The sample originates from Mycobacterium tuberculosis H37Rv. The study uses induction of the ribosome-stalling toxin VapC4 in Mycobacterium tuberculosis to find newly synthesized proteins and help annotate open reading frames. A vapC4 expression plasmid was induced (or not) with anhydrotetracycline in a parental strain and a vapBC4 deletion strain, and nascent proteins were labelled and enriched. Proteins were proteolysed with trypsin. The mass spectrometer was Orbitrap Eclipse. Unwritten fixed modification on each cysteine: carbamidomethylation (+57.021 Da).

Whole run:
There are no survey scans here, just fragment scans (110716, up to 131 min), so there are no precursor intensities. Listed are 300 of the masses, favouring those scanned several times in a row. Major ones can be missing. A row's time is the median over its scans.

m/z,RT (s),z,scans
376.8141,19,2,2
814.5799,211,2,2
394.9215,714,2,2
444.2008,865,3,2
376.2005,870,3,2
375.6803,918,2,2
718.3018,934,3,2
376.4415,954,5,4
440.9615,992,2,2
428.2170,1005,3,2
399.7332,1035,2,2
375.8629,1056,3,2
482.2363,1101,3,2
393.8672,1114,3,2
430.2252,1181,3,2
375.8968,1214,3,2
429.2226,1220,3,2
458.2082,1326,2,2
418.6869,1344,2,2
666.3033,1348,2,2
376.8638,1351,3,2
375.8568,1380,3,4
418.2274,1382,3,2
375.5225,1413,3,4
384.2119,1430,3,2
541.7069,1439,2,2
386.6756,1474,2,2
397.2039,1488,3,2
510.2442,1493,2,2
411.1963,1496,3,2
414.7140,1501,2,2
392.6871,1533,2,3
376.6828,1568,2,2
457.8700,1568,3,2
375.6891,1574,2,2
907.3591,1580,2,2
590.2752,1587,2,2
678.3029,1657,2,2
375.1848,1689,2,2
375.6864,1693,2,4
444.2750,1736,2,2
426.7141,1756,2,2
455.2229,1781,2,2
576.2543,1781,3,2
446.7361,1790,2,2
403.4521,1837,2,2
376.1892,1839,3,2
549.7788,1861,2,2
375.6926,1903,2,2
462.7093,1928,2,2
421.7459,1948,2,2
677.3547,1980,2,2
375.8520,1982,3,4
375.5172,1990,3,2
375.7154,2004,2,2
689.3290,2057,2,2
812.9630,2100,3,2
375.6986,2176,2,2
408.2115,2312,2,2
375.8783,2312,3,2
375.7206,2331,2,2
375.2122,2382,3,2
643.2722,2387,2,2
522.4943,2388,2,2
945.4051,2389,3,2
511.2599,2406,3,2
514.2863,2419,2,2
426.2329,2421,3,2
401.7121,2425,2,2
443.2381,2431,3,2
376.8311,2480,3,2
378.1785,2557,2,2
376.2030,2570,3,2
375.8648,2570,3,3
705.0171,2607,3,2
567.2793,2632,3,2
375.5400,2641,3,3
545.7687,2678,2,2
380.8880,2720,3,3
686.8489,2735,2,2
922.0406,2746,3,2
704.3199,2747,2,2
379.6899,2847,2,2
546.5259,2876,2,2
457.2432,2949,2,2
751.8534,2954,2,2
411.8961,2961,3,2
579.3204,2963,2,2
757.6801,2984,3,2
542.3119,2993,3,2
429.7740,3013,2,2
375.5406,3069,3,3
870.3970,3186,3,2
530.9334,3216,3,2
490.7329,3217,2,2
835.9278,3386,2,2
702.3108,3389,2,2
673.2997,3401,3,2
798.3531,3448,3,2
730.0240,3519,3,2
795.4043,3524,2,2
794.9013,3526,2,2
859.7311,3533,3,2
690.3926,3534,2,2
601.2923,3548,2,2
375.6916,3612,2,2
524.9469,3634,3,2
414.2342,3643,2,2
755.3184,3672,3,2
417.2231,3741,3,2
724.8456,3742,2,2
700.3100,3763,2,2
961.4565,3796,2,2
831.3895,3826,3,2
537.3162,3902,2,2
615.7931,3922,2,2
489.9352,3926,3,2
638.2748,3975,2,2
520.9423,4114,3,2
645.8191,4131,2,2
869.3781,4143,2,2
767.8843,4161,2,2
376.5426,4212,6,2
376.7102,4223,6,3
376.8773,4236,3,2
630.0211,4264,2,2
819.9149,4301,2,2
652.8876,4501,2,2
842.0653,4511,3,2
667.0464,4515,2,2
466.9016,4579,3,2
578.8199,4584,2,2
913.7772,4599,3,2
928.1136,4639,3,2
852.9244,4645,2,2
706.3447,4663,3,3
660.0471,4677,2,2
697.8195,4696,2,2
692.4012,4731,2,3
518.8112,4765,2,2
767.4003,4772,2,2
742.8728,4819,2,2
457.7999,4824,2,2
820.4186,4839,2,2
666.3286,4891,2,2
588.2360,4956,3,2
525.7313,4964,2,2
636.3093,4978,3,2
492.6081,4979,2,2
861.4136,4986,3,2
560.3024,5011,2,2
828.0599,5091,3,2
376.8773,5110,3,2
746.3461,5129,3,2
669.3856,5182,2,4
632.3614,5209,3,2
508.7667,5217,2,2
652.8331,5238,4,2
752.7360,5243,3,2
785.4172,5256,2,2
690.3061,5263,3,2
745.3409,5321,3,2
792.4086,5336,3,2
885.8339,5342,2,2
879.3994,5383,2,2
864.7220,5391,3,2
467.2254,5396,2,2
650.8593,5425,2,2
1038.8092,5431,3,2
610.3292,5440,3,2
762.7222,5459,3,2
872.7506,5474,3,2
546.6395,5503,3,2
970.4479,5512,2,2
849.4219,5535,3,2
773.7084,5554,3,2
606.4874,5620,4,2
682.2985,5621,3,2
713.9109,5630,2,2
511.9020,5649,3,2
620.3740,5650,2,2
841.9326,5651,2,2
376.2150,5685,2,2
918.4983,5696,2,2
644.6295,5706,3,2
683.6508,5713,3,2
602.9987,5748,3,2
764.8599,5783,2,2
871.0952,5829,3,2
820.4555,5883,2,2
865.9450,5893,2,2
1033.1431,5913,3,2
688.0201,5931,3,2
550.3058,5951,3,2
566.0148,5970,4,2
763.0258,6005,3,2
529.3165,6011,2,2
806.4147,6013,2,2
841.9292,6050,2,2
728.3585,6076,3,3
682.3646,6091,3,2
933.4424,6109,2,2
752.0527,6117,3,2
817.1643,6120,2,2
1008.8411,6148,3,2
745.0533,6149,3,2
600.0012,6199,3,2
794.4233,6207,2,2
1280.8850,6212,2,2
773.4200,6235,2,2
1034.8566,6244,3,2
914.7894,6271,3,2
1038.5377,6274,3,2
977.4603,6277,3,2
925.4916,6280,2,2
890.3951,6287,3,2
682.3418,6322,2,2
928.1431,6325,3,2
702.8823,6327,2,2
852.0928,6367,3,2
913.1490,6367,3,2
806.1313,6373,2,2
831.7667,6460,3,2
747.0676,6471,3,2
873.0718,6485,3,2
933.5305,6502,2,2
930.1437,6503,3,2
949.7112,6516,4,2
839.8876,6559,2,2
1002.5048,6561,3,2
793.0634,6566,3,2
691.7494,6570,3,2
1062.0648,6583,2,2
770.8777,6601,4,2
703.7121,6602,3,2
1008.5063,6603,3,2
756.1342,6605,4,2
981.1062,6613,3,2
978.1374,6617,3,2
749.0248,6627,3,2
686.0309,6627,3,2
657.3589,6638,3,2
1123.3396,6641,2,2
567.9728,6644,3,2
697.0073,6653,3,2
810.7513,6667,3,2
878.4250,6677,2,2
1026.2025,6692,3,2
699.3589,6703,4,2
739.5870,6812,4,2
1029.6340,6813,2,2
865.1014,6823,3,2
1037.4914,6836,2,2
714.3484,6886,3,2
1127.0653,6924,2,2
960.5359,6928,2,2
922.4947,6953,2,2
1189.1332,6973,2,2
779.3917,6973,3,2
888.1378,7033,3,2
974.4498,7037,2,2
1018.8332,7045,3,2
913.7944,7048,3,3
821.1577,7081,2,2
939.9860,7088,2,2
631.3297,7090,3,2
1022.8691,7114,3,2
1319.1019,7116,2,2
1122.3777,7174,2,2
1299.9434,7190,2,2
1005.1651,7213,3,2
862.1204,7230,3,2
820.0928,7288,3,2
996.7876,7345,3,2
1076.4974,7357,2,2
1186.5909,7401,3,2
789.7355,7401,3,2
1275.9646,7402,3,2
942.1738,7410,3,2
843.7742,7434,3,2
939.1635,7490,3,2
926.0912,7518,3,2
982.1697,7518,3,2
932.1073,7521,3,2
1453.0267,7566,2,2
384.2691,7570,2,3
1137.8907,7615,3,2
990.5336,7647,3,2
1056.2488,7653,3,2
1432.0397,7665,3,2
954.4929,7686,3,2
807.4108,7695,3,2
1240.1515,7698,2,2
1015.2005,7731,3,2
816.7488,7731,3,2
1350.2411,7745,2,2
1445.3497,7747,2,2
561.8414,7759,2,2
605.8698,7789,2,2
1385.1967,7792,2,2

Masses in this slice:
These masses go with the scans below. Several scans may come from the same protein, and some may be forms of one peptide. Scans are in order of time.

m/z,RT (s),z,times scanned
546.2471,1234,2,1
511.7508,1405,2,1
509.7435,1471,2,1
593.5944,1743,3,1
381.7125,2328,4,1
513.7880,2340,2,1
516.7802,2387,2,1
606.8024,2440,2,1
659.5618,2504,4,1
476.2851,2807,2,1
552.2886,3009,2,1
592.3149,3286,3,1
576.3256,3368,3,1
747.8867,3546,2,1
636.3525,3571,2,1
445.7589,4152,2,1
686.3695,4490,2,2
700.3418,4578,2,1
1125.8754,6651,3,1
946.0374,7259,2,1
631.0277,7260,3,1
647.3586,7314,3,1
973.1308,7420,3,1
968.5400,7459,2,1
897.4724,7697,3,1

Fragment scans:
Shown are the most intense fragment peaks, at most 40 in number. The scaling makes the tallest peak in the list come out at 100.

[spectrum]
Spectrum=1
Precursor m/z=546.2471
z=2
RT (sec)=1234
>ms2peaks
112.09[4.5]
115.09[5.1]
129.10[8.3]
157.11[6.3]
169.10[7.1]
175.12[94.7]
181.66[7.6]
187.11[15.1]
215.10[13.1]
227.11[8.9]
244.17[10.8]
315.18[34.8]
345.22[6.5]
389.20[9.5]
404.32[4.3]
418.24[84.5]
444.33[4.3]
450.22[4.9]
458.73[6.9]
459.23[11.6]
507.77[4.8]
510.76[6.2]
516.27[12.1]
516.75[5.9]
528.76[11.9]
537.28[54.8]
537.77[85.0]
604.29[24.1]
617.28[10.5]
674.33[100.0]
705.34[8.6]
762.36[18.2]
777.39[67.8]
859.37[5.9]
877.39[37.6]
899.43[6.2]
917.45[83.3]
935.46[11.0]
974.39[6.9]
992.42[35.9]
Proposed peptide: VDDGTGSDTPK
Chance of being right: 0.99
Peak identities: 129.10 (y1-H2O), 187.11 (a2), 215.10 (b2), 244.17 (y2), 345.22 (y3), 604.29 (y6), 705.34 (y7), 762.36 (y8), 859.37 (y9-H2O), 877.39 (y9), 992.42 (y10)

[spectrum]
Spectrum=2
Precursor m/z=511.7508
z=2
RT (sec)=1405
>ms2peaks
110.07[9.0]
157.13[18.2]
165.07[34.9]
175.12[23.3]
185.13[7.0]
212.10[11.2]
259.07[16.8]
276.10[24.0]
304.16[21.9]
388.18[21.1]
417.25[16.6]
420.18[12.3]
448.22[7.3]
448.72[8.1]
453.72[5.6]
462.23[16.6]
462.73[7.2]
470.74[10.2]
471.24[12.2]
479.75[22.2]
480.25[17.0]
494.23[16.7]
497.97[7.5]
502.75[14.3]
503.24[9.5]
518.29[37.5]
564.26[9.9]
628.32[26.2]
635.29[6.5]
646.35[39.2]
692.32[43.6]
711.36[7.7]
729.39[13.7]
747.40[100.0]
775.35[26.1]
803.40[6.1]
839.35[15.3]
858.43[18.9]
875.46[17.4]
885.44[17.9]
Proposed peptide: M(+15.99)QTQTIER
Chance of being right: 0.99
Peak identities: 175.12 (y1), 212.10 (b2-CH4SO), 259.07 (b2-NH3), 276.10 (b2), 304.16 (y2), 417.25 (y3), 479.75 (precursor-CH4SO(2+)), 502.75 (precursor-H2O(2+)), 503.24 (precursor-NH3(2+)), 518.29 (y4), 646.35 (y5), 729.39 (y6-H2O), 747.40 (y6), 858.43 (y7-NH3), 875.46 (y7)

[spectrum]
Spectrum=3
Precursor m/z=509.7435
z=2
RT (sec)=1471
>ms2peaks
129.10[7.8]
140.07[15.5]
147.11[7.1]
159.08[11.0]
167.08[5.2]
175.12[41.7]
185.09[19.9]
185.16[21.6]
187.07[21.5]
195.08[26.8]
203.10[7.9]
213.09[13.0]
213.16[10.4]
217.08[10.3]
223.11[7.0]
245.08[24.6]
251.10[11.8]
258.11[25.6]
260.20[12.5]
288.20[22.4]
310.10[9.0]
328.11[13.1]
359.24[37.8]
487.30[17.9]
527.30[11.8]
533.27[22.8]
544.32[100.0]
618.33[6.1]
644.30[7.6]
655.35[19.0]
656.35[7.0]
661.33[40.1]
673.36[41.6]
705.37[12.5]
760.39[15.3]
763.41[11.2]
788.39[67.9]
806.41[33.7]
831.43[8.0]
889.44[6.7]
Proposed peptide: ETDEGQAIR
Chance of being right: 0.99
Peak identities: 175.12 (y1), 203.10 (a2), 213.09 (b2-H2O), 217.08 (TD internal), 245.08 (DE internal), 288.20 (y2), 328.11 (b3-H2O), 359.24 (y3), 487.30 (y4), 527.30 (y5-NH3), 544.32 (y5), 655.35 (y6-H2O), 673.36 (y6), 788.39 (y7), 889.44 (y8)
Likely co-fragmented peptide: DAAVQSAAER/2 at m/z 509.25, with 187.07 (b2), 258.11 (b3), 533.27 (y5), 661.33 (y6), 760.39 (y7), 831.43 (y8)

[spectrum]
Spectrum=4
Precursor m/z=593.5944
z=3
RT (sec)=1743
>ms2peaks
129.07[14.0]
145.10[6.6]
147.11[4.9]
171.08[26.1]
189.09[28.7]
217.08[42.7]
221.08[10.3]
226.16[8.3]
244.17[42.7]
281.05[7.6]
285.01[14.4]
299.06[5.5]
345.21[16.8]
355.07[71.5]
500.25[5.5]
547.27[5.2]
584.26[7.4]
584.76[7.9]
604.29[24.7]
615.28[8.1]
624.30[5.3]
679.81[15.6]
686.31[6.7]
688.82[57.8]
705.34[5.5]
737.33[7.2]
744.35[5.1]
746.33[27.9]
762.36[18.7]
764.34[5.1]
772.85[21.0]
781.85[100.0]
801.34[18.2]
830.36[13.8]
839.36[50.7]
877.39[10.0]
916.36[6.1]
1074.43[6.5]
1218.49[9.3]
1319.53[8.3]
Against scan 1, this peptide measures about 687.28 Da heavier. Shared peaks include that scan's y2, y3, y6, y7, y8 and y9.
Proposed peptide: TDADERVDDGTGSDTPK
Chance of being right: 0.99
Peak identities: 147.11 (y1), 189.09 (a2), 217.08 (b2), 226.16 (y2-H2O), 244.17 (y2), 345.21 (y3), 500.25 (DERV internal), 547.27 (y5), 604.29 (y6), 624.30 (y12(2+)), 679.81 (y13-H2O(2+)), 688.82 (y13(2+)), 705.34 (y7), 737.33 (y14-H2O(2+)), 746.33 (y14(2+)), 762.36 (y8), 772.85 (y15-H2O(2+)), 781.85 (y15(2+)), 830.36 (y16-H2O(2+)), 839.36 (y16(2+)), 877.39 (y9), 1074.43 (b10), 1319.53 (b13)

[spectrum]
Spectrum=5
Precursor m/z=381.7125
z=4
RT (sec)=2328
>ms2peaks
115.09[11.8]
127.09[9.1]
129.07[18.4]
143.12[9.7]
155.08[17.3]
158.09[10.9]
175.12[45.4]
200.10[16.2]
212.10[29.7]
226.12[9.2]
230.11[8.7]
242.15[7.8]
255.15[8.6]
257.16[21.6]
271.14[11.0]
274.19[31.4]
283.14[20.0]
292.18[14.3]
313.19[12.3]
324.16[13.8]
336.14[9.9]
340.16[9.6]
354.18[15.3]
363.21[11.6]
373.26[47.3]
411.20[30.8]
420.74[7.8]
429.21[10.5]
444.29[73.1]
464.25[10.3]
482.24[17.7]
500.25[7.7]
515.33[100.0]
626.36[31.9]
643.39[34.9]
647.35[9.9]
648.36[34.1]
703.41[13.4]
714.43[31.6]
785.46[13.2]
Proposed peptide: QANLAVSHAESIRK
Chance of being right: 0.90
Peak identities: 200.10 (b2), 420.74 (y7(2+)), 464.25 (y8(2+)), 703.41 (y6)
Likely co-fragmented peptide: GAAGTAAQAAVVR/3 at m/z 381.55, with 129.07 (b2), 175.12 (y1), 274.19 (y2), 373.26 (y3), 429.21 (b6), 444.29 (y4), 500.25 (b7), 515.33 (y5), 643.39 (y6), 714.43 (y7), 785.46 (y8)

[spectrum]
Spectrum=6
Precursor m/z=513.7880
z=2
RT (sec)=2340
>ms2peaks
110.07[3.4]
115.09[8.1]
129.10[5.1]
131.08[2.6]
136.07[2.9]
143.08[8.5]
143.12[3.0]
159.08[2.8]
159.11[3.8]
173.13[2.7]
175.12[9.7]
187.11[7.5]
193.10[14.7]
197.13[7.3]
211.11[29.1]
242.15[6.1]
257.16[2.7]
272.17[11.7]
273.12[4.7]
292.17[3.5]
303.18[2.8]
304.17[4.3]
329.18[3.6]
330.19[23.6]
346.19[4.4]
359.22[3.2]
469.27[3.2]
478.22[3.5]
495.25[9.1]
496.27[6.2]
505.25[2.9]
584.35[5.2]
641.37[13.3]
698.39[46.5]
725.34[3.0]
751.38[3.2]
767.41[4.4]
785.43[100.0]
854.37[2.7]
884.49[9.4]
Proposed peptide: AAVSGGAPLGAR
Chance of being right: 0.99
Peak identities: 115.09 (a2), 143.08 (b2), 159.11 (VS-CO internal), 175.12 (y1), 187.11 (VS internal), 242.15 (b3), 273.12 (SGGA internal), 303.18 (y3), 329.18 (b4), 469.27 (y11-H2O(2+)), 584.35 (y6), 641.37 (y7), 698.39 (y8), 767.41 (y9-H2O), 785.43 (y9), 884.49 (y10)

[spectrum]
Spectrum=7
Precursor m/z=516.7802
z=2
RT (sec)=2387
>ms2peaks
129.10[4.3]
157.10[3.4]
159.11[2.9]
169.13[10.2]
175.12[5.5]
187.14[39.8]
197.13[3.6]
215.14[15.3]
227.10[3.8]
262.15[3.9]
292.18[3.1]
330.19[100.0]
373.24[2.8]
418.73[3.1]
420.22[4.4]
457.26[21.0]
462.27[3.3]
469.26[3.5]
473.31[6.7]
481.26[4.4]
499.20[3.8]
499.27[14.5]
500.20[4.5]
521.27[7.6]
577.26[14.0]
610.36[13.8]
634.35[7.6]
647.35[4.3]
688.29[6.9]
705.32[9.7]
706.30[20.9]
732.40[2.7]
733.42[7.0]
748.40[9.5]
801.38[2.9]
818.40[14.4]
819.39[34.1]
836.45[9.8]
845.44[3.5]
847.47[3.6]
Proposed peptide: SPVTGSLGSAR via the M+1 peak
Chance of being right: 0.70
Peak identities: 157.10 (a2), 175.12 (y1), 647.35 (y7), 748.40 (y8), 847.47 (y9)

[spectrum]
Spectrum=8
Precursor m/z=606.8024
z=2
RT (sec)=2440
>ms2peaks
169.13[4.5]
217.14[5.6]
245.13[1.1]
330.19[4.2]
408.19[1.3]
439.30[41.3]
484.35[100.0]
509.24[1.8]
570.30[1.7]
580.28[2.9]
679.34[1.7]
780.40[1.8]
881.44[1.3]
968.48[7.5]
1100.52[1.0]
Proposed peptide: IMSTTVATCTK
Chance of being right: 0.90
Peak identities: 217.14 (a2), 245.13 (b2), 408.19 (y3), 509.24 (y4), 580.28 (y5), 679.34 (y6), 780.40 (y7), 881.44 (y8), 968.48 (y9)

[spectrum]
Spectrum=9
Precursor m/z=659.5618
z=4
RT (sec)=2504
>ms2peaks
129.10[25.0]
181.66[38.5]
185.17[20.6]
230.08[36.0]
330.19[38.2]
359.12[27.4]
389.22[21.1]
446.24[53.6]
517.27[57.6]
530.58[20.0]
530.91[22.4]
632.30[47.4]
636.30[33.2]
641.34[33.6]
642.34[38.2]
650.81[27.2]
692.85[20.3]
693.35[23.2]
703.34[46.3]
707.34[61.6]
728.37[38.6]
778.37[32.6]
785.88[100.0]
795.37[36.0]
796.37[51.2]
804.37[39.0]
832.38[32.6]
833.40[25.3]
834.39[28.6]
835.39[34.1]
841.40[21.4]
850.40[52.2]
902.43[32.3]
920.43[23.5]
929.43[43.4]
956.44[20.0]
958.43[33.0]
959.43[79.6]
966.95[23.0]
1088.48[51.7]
Proposed peptide: KYSEGAAAGTEDAERAPVEADAGGGQK
Chance of being right: 0.99
Peak identities: 129.10 (y1-H2O), 389.22 (y4), 446.24 (y5), 517.27 (y6), 632.30 (y7), 636.30 (b6), 692.85 (y14(2+)), 693.35 (y14(2+) 13C), 703.34 (y8), 707.34 (b7), 728.37 (y15(2+)), 778.37 (b8), 785.88 (y16(2+)), 795.37 (b16-H2O(2+)), 804.37 (b16(2+)), 832.38 (y9), 835.39 (b9), 841.40 (y17-H2O(2+)), 850.40 (y17(2+)), 902.43 (b18(2+)), 920.43 (y19-H2O(2+)), 929.43 (y19(2+)), 956.44 (y20-NH3(2+)), 958.43 (b19-NH3(2+)), 966.95 (b19(2+))

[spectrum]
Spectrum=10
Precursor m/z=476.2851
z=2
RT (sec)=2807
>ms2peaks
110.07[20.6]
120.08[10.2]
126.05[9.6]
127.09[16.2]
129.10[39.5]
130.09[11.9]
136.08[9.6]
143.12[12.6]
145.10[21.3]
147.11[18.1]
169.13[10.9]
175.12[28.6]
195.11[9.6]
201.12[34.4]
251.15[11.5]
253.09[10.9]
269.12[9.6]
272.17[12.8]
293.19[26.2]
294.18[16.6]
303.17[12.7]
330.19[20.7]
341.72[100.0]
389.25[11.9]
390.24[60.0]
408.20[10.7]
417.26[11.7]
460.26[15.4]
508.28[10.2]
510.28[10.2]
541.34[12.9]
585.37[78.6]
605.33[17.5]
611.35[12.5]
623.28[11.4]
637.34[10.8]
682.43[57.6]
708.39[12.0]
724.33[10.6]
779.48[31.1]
Proposed peptide: TAPPPVLTR
Chance of being right: 0.99
Peak identities: 145.10 (a2), 175.12 (y1), 195.11 (PP internal), 293.19 (y5(2+)), 294.18 (PPV internal), 341.72 (y6(2+)), 389.25 (y3), 390.24 (y7(2+)), 585.37 (y5), 682.43 (y6), 779.48 (y7)

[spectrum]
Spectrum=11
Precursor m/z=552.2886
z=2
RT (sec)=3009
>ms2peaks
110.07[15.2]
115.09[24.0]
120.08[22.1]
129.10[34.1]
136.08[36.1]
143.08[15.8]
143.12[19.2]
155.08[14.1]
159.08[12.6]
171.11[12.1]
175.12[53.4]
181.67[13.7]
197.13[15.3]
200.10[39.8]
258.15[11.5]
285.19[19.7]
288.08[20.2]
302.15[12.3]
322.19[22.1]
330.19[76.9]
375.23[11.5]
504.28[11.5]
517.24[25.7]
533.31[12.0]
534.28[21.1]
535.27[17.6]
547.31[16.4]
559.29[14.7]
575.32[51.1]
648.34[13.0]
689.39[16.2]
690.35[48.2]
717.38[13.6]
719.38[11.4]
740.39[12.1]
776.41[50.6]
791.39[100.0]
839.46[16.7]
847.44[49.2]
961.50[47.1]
Proposed peptide: AAGLTDAELSR
Chance of being right: 0.99
Peak identities: 115.09 (a2), 143.08 (b2), 175.12 (y1), 200.10 (b3), 375.23 (y3), 504.28 (y4), 575.32 (y5), 690.35 (y6), 791.39 (y7), 961.50 (y9)
Likely co-fragmented peptide: SAVAGATPFQR/2 at m/z 552.79, with 159.08 (b2), 258.15 (b3), 648.34 (y5), 719.38 (y6), 776.41 (y7), 847.44 (y8)

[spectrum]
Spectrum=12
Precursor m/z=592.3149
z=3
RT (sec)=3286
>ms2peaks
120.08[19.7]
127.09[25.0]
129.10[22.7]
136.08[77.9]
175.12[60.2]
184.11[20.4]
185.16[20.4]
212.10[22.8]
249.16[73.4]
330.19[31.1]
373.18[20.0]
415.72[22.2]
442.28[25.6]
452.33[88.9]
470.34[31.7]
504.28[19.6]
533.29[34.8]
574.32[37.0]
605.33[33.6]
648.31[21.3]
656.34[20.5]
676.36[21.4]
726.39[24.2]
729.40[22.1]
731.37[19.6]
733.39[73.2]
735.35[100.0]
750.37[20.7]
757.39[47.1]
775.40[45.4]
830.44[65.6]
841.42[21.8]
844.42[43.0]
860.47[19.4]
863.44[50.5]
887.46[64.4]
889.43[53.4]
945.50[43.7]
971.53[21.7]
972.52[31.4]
Proposed peptide: RTDVTTTLGPGATVTER
Chance of being right: 0.99
Peak identities: 175.12 (y1), 212.10 (GPG internal), 373.18 (b3), 415.72 (y8(2+)), 504.28 (y4), 605.33 (y5), 656.34 (b6-H2O), 676.36 (y6), 733.39 (y7), 757.39 (b7-H2O), 775.40 (b7), 830.44 (y8), 887.46 (y9), 945.50 (b9)

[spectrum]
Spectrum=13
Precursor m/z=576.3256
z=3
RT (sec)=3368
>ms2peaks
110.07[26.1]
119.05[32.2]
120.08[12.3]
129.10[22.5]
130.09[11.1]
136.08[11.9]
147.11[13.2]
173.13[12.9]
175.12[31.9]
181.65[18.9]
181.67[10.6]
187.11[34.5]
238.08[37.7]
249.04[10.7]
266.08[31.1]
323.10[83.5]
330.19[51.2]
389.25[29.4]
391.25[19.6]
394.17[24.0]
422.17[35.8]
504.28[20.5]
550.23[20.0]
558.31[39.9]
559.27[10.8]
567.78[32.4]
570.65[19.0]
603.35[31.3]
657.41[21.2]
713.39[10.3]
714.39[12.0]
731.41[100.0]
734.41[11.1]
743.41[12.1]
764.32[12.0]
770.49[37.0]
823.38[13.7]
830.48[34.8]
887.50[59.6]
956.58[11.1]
Proposed peptide: QLHTYGASVLSRPVAK
Chance of being right: 0.90
Peak identities: 110.07 (immonium H), 129.10 (y1-H2O), 130.09 (y1-NH3), 136.08 (immonium Y), 147.11 (y1), 570.65 (precursor-NH3(3+)), 657.41 (y6), 734.41 (y14-H2O(2+)), 743.41 (y14(2+)), 770.49 (y7), 956.58 (y9)

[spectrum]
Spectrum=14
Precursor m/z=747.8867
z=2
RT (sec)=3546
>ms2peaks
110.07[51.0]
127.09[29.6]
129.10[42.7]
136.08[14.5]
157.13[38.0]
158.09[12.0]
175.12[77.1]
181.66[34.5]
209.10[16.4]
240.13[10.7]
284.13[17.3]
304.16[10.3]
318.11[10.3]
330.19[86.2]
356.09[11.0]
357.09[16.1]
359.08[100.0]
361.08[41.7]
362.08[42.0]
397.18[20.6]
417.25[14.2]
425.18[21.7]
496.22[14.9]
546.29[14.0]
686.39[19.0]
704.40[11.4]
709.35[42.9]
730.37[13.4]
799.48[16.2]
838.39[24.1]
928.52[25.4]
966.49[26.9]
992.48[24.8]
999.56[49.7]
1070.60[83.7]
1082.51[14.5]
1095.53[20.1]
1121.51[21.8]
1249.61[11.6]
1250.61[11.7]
Proposed peptide: DTAHAAELAAAQGIR
Chance of being right: 0.90
Peak identities: 110.07 (immonium H), 158.09 (y1-NH3), 175.12 (y1), 397.18 (a4), 425.18 (b4), 496.22 (b5), 686.39 (y7), 799.48 (y8), 928.52 (y9), 999.56 (y10), 1070.60 (y11)

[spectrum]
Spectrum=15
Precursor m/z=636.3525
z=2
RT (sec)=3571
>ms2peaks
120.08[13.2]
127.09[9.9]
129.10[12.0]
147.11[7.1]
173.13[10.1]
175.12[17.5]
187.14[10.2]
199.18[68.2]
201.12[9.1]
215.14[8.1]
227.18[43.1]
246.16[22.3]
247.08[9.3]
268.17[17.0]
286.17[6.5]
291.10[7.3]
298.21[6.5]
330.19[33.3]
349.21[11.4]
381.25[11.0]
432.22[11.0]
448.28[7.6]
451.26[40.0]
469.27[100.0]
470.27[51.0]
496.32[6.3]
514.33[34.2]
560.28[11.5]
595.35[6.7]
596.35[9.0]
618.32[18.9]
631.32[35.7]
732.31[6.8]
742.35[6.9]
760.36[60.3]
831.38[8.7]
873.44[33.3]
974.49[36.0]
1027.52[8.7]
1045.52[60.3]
Proposed peptide: LLATIEAQGEAR
Chance of being right: 0.99
Peak identities: 175.12 (y1), 187.14 (TI-CO internal), 199.18 (a2), 215.14 (TI internal), 227.18 (b2), 246.16 (y2), 298.21 (b3), 381.25 (b4-H2O), 432.22 (y4), 560.28 (y5), 631.32 (y6), 742.35 (y7-H2O), 760.36 (y7), 873.44 (y8), 974.49 (y9), 1027.52 (y10-H2O), 1045.52 (y10)

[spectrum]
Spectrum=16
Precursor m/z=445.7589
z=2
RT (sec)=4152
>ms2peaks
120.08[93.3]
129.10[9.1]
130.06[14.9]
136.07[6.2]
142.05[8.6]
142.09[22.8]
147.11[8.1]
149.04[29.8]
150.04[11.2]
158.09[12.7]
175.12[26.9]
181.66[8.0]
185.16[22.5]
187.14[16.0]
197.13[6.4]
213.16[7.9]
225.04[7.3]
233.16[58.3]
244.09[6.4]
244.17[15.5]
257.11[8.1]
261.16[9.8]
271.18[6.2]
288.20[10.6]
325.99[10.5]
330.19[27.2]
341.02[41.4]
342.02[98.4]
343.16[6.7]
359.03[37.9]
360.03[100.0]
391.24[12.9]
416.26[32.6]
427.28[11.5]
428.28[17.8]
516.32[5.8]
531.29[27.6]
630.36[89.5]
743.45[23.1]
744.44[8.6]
Proposed peptide: FLVDQIR
Chance of being right: 0.99
Peak identities: 120.08 (immonium F), 158.09 (y1-NH3), 175.12 (y1), 233.16 (a2), 261.16 (b2), 271.18 (y2-NH3), 288.20 (y2), 343.16 (VDQ internal), 416.26 (y3), 531.29 (y4), 630.36 (y5), 743.45 (y6)

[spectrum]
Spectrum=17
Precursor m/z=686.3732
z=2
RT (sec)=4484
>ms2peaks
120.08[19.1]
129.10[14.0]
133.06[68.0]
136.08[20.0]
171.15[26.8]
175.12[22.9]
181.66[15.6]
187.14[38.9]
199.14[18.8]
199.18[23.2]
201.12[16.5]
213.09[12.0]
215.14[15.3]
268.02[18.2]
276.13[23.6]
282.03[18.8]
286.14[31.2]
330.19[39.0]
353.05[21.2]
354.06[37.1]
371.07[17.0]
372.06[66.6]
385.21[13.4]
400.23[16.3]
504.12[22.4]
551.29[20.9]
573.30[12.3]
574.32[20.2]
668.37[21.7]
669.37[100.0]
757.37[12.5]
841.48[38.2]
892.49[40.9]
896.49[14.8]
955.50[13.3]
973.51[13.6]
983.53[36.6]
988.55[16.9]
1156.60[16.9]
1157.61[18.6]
Proposed peptide: FAGLSNLPATPQR
Chance of being right: 0.99
Peak identities: 120.08 (immonium F), 175.12 (y1), 276.13 (b3), 400.23 (y3), 669.37 (y6), 896.49 (y8), 955.50 (b10-NH3), 983.53 (y9)
Likely co-fragmented peptide: ADVVFPVAPTTQK/2 at m/z 686.88, with 286.14 (b3), 385.21 (b4), 574.32 (y5), 841.48 (y8), 988.55 (y9)

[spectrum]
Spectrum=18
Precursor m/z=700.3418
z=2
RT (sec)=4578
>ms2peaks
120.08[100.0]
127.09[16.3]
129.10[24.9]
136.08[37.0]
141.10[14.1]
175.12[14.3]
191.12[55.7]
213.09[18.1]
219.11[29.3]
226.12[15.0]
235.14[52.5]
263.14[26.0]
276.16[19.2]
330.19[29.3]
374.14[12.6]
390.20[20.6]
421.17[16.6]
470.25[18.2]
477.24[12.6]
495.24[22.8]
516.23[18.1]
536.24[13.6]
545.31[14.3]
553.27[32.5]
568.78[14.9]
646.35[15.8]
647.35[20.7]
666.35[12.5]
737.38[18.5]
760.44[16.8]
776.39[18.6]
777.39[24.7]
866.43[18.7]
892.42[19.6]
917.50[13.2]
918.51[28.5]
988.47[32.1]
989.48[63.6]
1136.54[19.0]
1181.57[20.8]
Proposed peptide: FASDIEAIYNKE
Chance of being right: 0.99
Peak identities: 120.08 (immonium F), 136.08 (immonium Y), 191.12 (a2), 219.11 (b2), 276.16 (y2), 390.20 (y3), 421.17 (b4), 536.24 (y4-NH3), 553.27 (y4), 666.35 (y5), 737.38 (y6), 866.43 (y7), 1181.57 (y10)

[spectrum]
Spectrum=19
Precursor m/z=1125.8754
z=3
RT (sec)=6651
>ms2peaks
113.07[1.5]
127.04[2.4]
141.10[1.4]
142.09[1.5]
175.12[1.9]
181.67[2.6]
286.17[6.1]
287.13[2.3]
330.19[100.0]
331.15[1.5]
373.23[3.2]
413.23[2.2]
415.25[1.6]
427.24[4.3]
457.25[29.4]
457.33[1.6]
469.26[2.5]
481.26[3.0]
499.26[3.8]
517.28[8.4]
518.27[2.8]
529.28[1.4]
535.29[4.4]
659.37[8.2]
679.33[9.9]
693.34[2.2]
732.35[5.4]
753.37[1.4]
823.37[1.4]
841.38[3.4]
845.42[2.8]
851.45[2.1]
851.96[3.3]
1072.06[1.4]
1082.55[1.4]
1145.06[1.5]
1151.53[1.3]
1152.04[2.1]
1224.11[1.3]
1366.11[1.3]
Proposed peptide: SAGAIFVGPWSPVSLGDYCAGSNHVLPTAGCAR via the M+1 peak
Chance of being right: 0.60
Peak identities: 175.12 (y1), 287.13 (b4), 529.28 (b6-H2O), 732.35 (y7), 845.42 (y8), 1151.53 (y22(2+)), 1152.04 (y22(2+) 13C)

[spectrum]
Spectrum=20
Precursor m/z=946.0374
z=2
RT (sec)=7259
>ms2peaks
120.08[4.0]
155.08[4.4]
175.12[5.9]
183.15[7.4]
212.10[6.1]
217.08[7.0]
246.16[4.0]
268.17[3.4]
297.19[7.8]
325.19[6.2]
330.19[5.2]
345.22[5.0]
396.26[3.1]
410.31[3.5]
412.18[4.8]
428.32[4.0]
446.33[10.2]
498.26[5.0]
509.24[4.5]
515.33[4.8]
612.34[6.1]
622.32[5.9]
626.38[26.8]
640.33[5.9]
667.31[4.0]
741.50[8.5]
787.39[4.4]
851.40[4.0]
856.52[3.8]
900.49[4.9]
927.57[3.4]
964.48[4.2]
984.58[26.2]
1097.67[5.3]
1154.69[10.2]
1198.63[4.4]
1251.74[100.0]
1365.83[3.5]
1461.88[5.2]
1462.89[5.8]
Proposed peptide: SEVGGPLPGLGADLLAVVAR
Chance of being right: 0.99
Peak identities: 155.08 (GP internal), 175.12 (y1), 212.10 (GGP internal), 217.08 (b2), 246.16 (y2), 268.17 (GPL internal), 325.19 (GGPL internal), 345.22 (y3), 412.18 (b5-H2O), 509.24 (b6-H2O), 515.33 (y5), 612.34 (a7), 622.32 (b7-H2O), 626.38 (y13(2+)), 640.33 (b7), 741.50 (y7), 856.52 (y8), 927.57 (y9), 984.58 (y10), 1097.67 (y11), 1154.69 (y12), 1251.74 (y13), 1461.88 (y15), 1462.89 (y15 13C)

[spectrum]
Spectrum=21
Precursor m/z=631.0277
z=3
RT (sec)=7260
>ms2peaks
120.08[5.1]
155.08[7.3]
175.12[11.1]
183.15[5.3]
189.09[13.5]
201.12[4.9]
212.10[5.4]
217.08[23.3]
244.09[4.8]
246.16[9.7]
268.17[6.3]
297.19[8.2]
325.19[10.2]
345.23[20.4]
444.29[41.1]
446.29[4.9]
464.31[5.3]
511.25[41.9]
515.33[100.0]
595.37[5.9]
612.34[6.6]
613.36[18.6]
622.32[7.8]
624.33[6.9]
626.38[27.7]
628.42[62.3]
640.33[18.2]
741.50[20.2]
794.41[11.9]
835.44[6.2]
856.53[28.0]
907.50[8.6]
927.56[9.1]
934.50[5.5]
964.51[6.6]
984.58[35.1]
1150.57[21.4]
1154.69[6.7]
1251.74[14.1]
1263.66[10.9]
The same neutral mass as scan 20, at another charge and at about the same time. Shared peaks include that scan's y5, y7, y8, y9, y10, y12, y13 and y13(2+).
Proposed peptide: SEVGGPLPGLGADLLAVVAR
Chance of being right: 0.99
Peak identities: 155.08 (GP internal), 175.12 (y1), 189.09 (a2), 212.10 (GGP internal), 217.08 (b2), 244.09 (GAD internal), 246.16 (y2), 268.17 (GPL internal), 325.19 (GGPL internal), 345.23 (y3), 444.29 (y4), 511.25 (PGLGAD internal), 515.33 (y5), 612.34 (a7), 622.32 (b7-H2O), 626.38 (y13(2+)), 628.42 (y6), 640.33 (b7), 741.50 (y7), 794.41 (b9), 856.53 (y8), 907.50 (b10), 927.56 (y9), 964.51 (b11), 984.58 (y10), 1150.57 (b13), 1154.69 (y12), 1251.74 (y13), 1263.66 (b14)

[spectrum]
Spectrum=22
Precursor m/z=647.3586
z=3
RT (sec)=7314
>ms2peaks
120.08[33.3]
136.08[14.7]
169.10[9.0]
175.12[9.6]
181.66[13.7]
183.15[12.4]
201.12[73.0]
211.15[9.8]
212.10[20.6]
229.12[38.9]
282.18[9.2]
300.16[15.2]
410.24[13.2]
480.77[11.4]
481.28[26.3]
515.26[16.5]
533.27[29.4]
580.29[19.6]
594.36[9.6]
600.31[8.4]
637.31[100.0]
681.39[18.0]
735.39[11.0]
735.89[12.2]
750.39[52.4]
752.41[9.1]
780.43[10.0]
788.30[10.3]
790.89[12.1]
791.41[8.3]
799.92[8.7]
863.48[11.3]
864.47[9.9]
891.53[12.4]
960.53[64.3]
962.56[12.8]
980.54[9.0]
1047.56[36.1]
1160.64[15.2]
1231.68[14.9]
Proposed peptide: DLAPALQALSPLLGSW(+3.99)AGR
Chance of being right: 0.85
Peak identities: 169.10 (AP internal), 175.12 (y1), 183.15 (PL-CO internal), 201.12 (a2), 211.15 (PL internal), 229.12 (b2), 282.18 (LAP internal), 300.16 (b3), 410.24 (PALQ internal), 480.77 (y9(2+)), 481.28 (PALQA internal), 580.29 (y5), 594.36 (PALQAL internal), 637.31 (y6), 750.39 (y7), 780.43 (b8), 863.48 (y8), 960.53 (y9), 980.54 (b10), 1047.56 (y10), 1160.64 (y11), 1231.68 (y12)

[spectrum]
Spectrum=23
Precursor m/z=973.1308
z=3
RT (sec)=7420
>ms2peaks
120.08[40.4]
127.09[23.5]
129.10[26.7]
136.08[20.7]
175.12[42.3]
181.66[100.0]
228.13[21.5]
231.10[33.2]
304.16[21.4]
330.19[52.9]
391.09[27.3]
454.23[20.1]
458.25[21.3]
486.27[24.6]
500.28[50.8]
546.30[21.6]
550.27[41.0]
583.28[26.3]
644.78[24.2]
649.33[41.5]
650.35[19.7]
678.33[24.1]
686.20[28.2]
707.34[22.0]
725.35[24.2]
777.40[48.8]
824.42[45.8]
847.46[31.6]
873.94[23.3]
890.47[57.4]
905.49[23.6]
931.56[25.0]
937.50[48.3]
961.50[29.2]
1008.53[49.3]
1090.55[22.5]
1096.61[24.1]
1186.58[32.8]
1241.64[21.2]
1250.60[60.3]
Proposed peptide: VPDAALDAALAGLDCDVCEALQVM(+15.99)VER
Chance of being right: 0.99
Peak identities: 175.12 (y1), 304.16 (y2), 391.09 (DCD internal), 454.23 (b5), 550.27 (y4), 583.28 (PDAALD internal), 649.33 (y5), 777.40 (y6), 824.42 (b9), 890.47 (y7), 937.50 (b10), 961.50 (y8), 1008.53 (b11), 1090.55 (y9), 1250.60 (y10)

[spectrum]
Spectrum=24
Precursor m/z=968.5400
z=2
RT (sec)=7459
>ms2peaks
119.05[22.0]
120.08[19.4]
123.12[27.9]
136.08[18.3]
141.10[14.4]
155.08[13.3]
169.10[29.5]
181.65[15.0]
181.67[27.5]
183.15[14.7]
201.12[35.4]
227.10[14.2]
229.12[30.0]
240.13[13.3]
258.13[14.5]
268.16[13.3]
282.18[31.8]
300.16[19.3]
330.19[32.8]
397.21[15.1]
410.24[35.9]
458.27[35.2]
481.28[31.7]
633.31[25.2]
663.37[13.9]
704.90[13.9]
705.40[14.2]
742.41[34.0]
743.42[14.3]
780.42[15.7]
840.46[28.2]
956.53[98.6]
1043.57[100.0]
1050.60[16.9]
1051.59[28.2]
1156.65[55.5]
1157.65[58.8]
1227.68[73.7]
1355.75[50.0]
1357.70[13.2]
Relative to scan 22, the neutral mass is about 3.99 Da lighter. Shared peaks include that scan's b2, b3 and b8. Moved by the same mass: that scan's y6 to 633.31, y9 to 956.53, y10 to 1043.57, y11 to 1156.65, y12 to 1227.68.
Proposed peptide: DLAPALQALSPLLGSWAGR
Chance of being right: 0.99
Peak identities: 141.10 (AP-CO internal), 169.10 (AP internal), 201.12 (a2), 229.12 (b2), 240.13 (APA internal), 258.13 (WA internal), 282.18 (LAP internal), 300.16 (b3), 397.21 (b4), 410.24 (PALQ internal), 481.28 (PALQA internal), 633.31 (y6), 780.42 (b8), 956.53 (y9), 1043.57 (y10), 1156.65 (y11), 1157.65 (y11 13C), 1227.68 (y12), 1355.75 (y13)

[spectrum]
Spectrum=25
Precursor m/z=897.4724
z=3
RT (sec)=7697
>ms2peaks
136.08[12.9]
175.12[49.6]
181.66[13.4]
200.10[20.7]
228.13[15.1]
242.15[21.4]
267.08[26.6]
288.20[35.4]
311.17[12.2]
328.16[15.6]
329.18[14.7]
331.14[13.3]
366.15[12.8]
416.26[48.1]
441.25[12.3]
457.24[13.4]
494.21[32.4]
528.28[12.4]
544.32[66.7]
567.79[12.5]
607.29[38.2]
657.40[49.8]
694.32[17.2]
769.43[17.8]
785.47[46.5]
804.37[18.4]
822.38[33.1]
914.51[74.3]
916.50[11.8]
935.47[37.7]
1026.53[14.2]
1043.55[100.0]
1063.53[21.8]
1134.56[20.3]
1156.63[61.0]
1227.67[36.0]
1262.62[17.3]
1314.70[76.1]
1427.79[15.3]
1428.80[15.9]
Proposed peptide: no peptide assigned

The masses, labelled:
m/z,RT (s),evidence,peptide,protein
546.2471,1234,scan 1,VDDGTGSDTPK,DUF3039 domain-containing protein (I6X562)
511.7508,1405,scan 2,M(+15.99)QTQTIER,DUF3039 domain-containing protein (I6X562)
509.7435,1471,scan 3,ETDEGQAIR,nrdR
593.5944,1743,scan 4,TDADERVDDGTGSDTPK,DUF3039 domain-containing protein (I6X562)
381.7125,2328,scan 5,QANLAVSHAESIRK,fadD15
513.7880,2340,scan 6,AAVSGGAPLGAR,fadD15
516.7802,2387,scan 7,SPVTGSLGSAR via the M+1 peak (uncertain),"XshC-Cox1 family protein (O53711), if the peptide is right"
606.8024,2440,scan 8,IMSTTVATCTK,Conserved protein (P71737)
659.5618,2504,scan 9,KYSEGAAAGTEDAERAPVEADAGGGQK,espA
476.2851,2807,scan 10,TAPPPVLTR,hisD
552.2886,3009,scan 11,AAGLTDAELSR,XshC-Cox1 family protein (O53711)
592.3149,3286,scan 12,RTDVTTTLGPGATVTER,hisD
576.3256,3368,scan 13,QLHTYGASVLSRPVAK,Conserved protein (P71737)
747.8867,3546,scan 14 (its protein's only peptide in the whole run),DTAHAAELAAAQGIR,accD3 (rests on one peptide)
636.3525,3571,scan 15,LLATIEAQGEAR,Conserved protein (P71885)
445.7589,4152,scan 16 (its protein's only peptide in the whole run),FLVDQIR,Rv3098A (rests on one peptide)
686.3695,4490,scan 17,FAGLSNLPATPQR,Possible penicillin-binding protein (P71988)
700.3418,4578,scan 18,FASDIEAIYNKE,fadD15
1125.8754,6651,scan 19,SAGAIFVGPWSPVSLGDYCAGSNHVLPTAGCAR via the M+1 peak (uncertain),"hisD, if the peptide is right"
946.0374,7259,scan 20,SEVGGPLPGLGADLLAVVAR,Conserved protein (P71885)
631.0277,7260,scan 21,SEVGGPLPGLGADLLAVVAR,Conserved protein (P71885)
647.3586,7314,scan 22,DLAPALQALSPLLGSW(+3.99)AGR,Rv2717c
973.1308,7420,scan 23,VPDAALDAALAGLDCDVCEALQVM(+15.99)VER,hisD
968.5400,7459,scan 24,DLAPALQALSPLLGSWAGR,Rv2717c
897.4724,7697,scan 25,unlabelled,-

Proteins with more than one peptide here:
- Scans 1, 2 and 4: 3 peptides of DUF3039 domain-containing protein (Rv2708c, I6X562). These scans cover residues 4-28 of its 82 residues.
- Scans 5, 6 and 18: 3 peptides of Long-chain-fatty-acid--CoA ligase FadD15 (fadD15, O53521). These scans cover residues 348-359, 546-559 and 589-600 of its 600 residues.
- Scans 8 and 13: 2 peptides of Conserved protein (Rv2406c, P71737). These scans cover residues 58-84 of its 142 residues.
- Scans 10, 12 and 23: 3 peptides of Histidinol dehydrogenase (hisD, P9WNW9). These scans cover residues 2-10, 73-99 and 109-125 of its 444 residues. Scan 19 may belong here too.
- Scans 15, 20 and 21: 2 peptides of Conserved protein (Rv2327, P71885). These scans cover residues 11-30 and 50-61 of its 163 residues.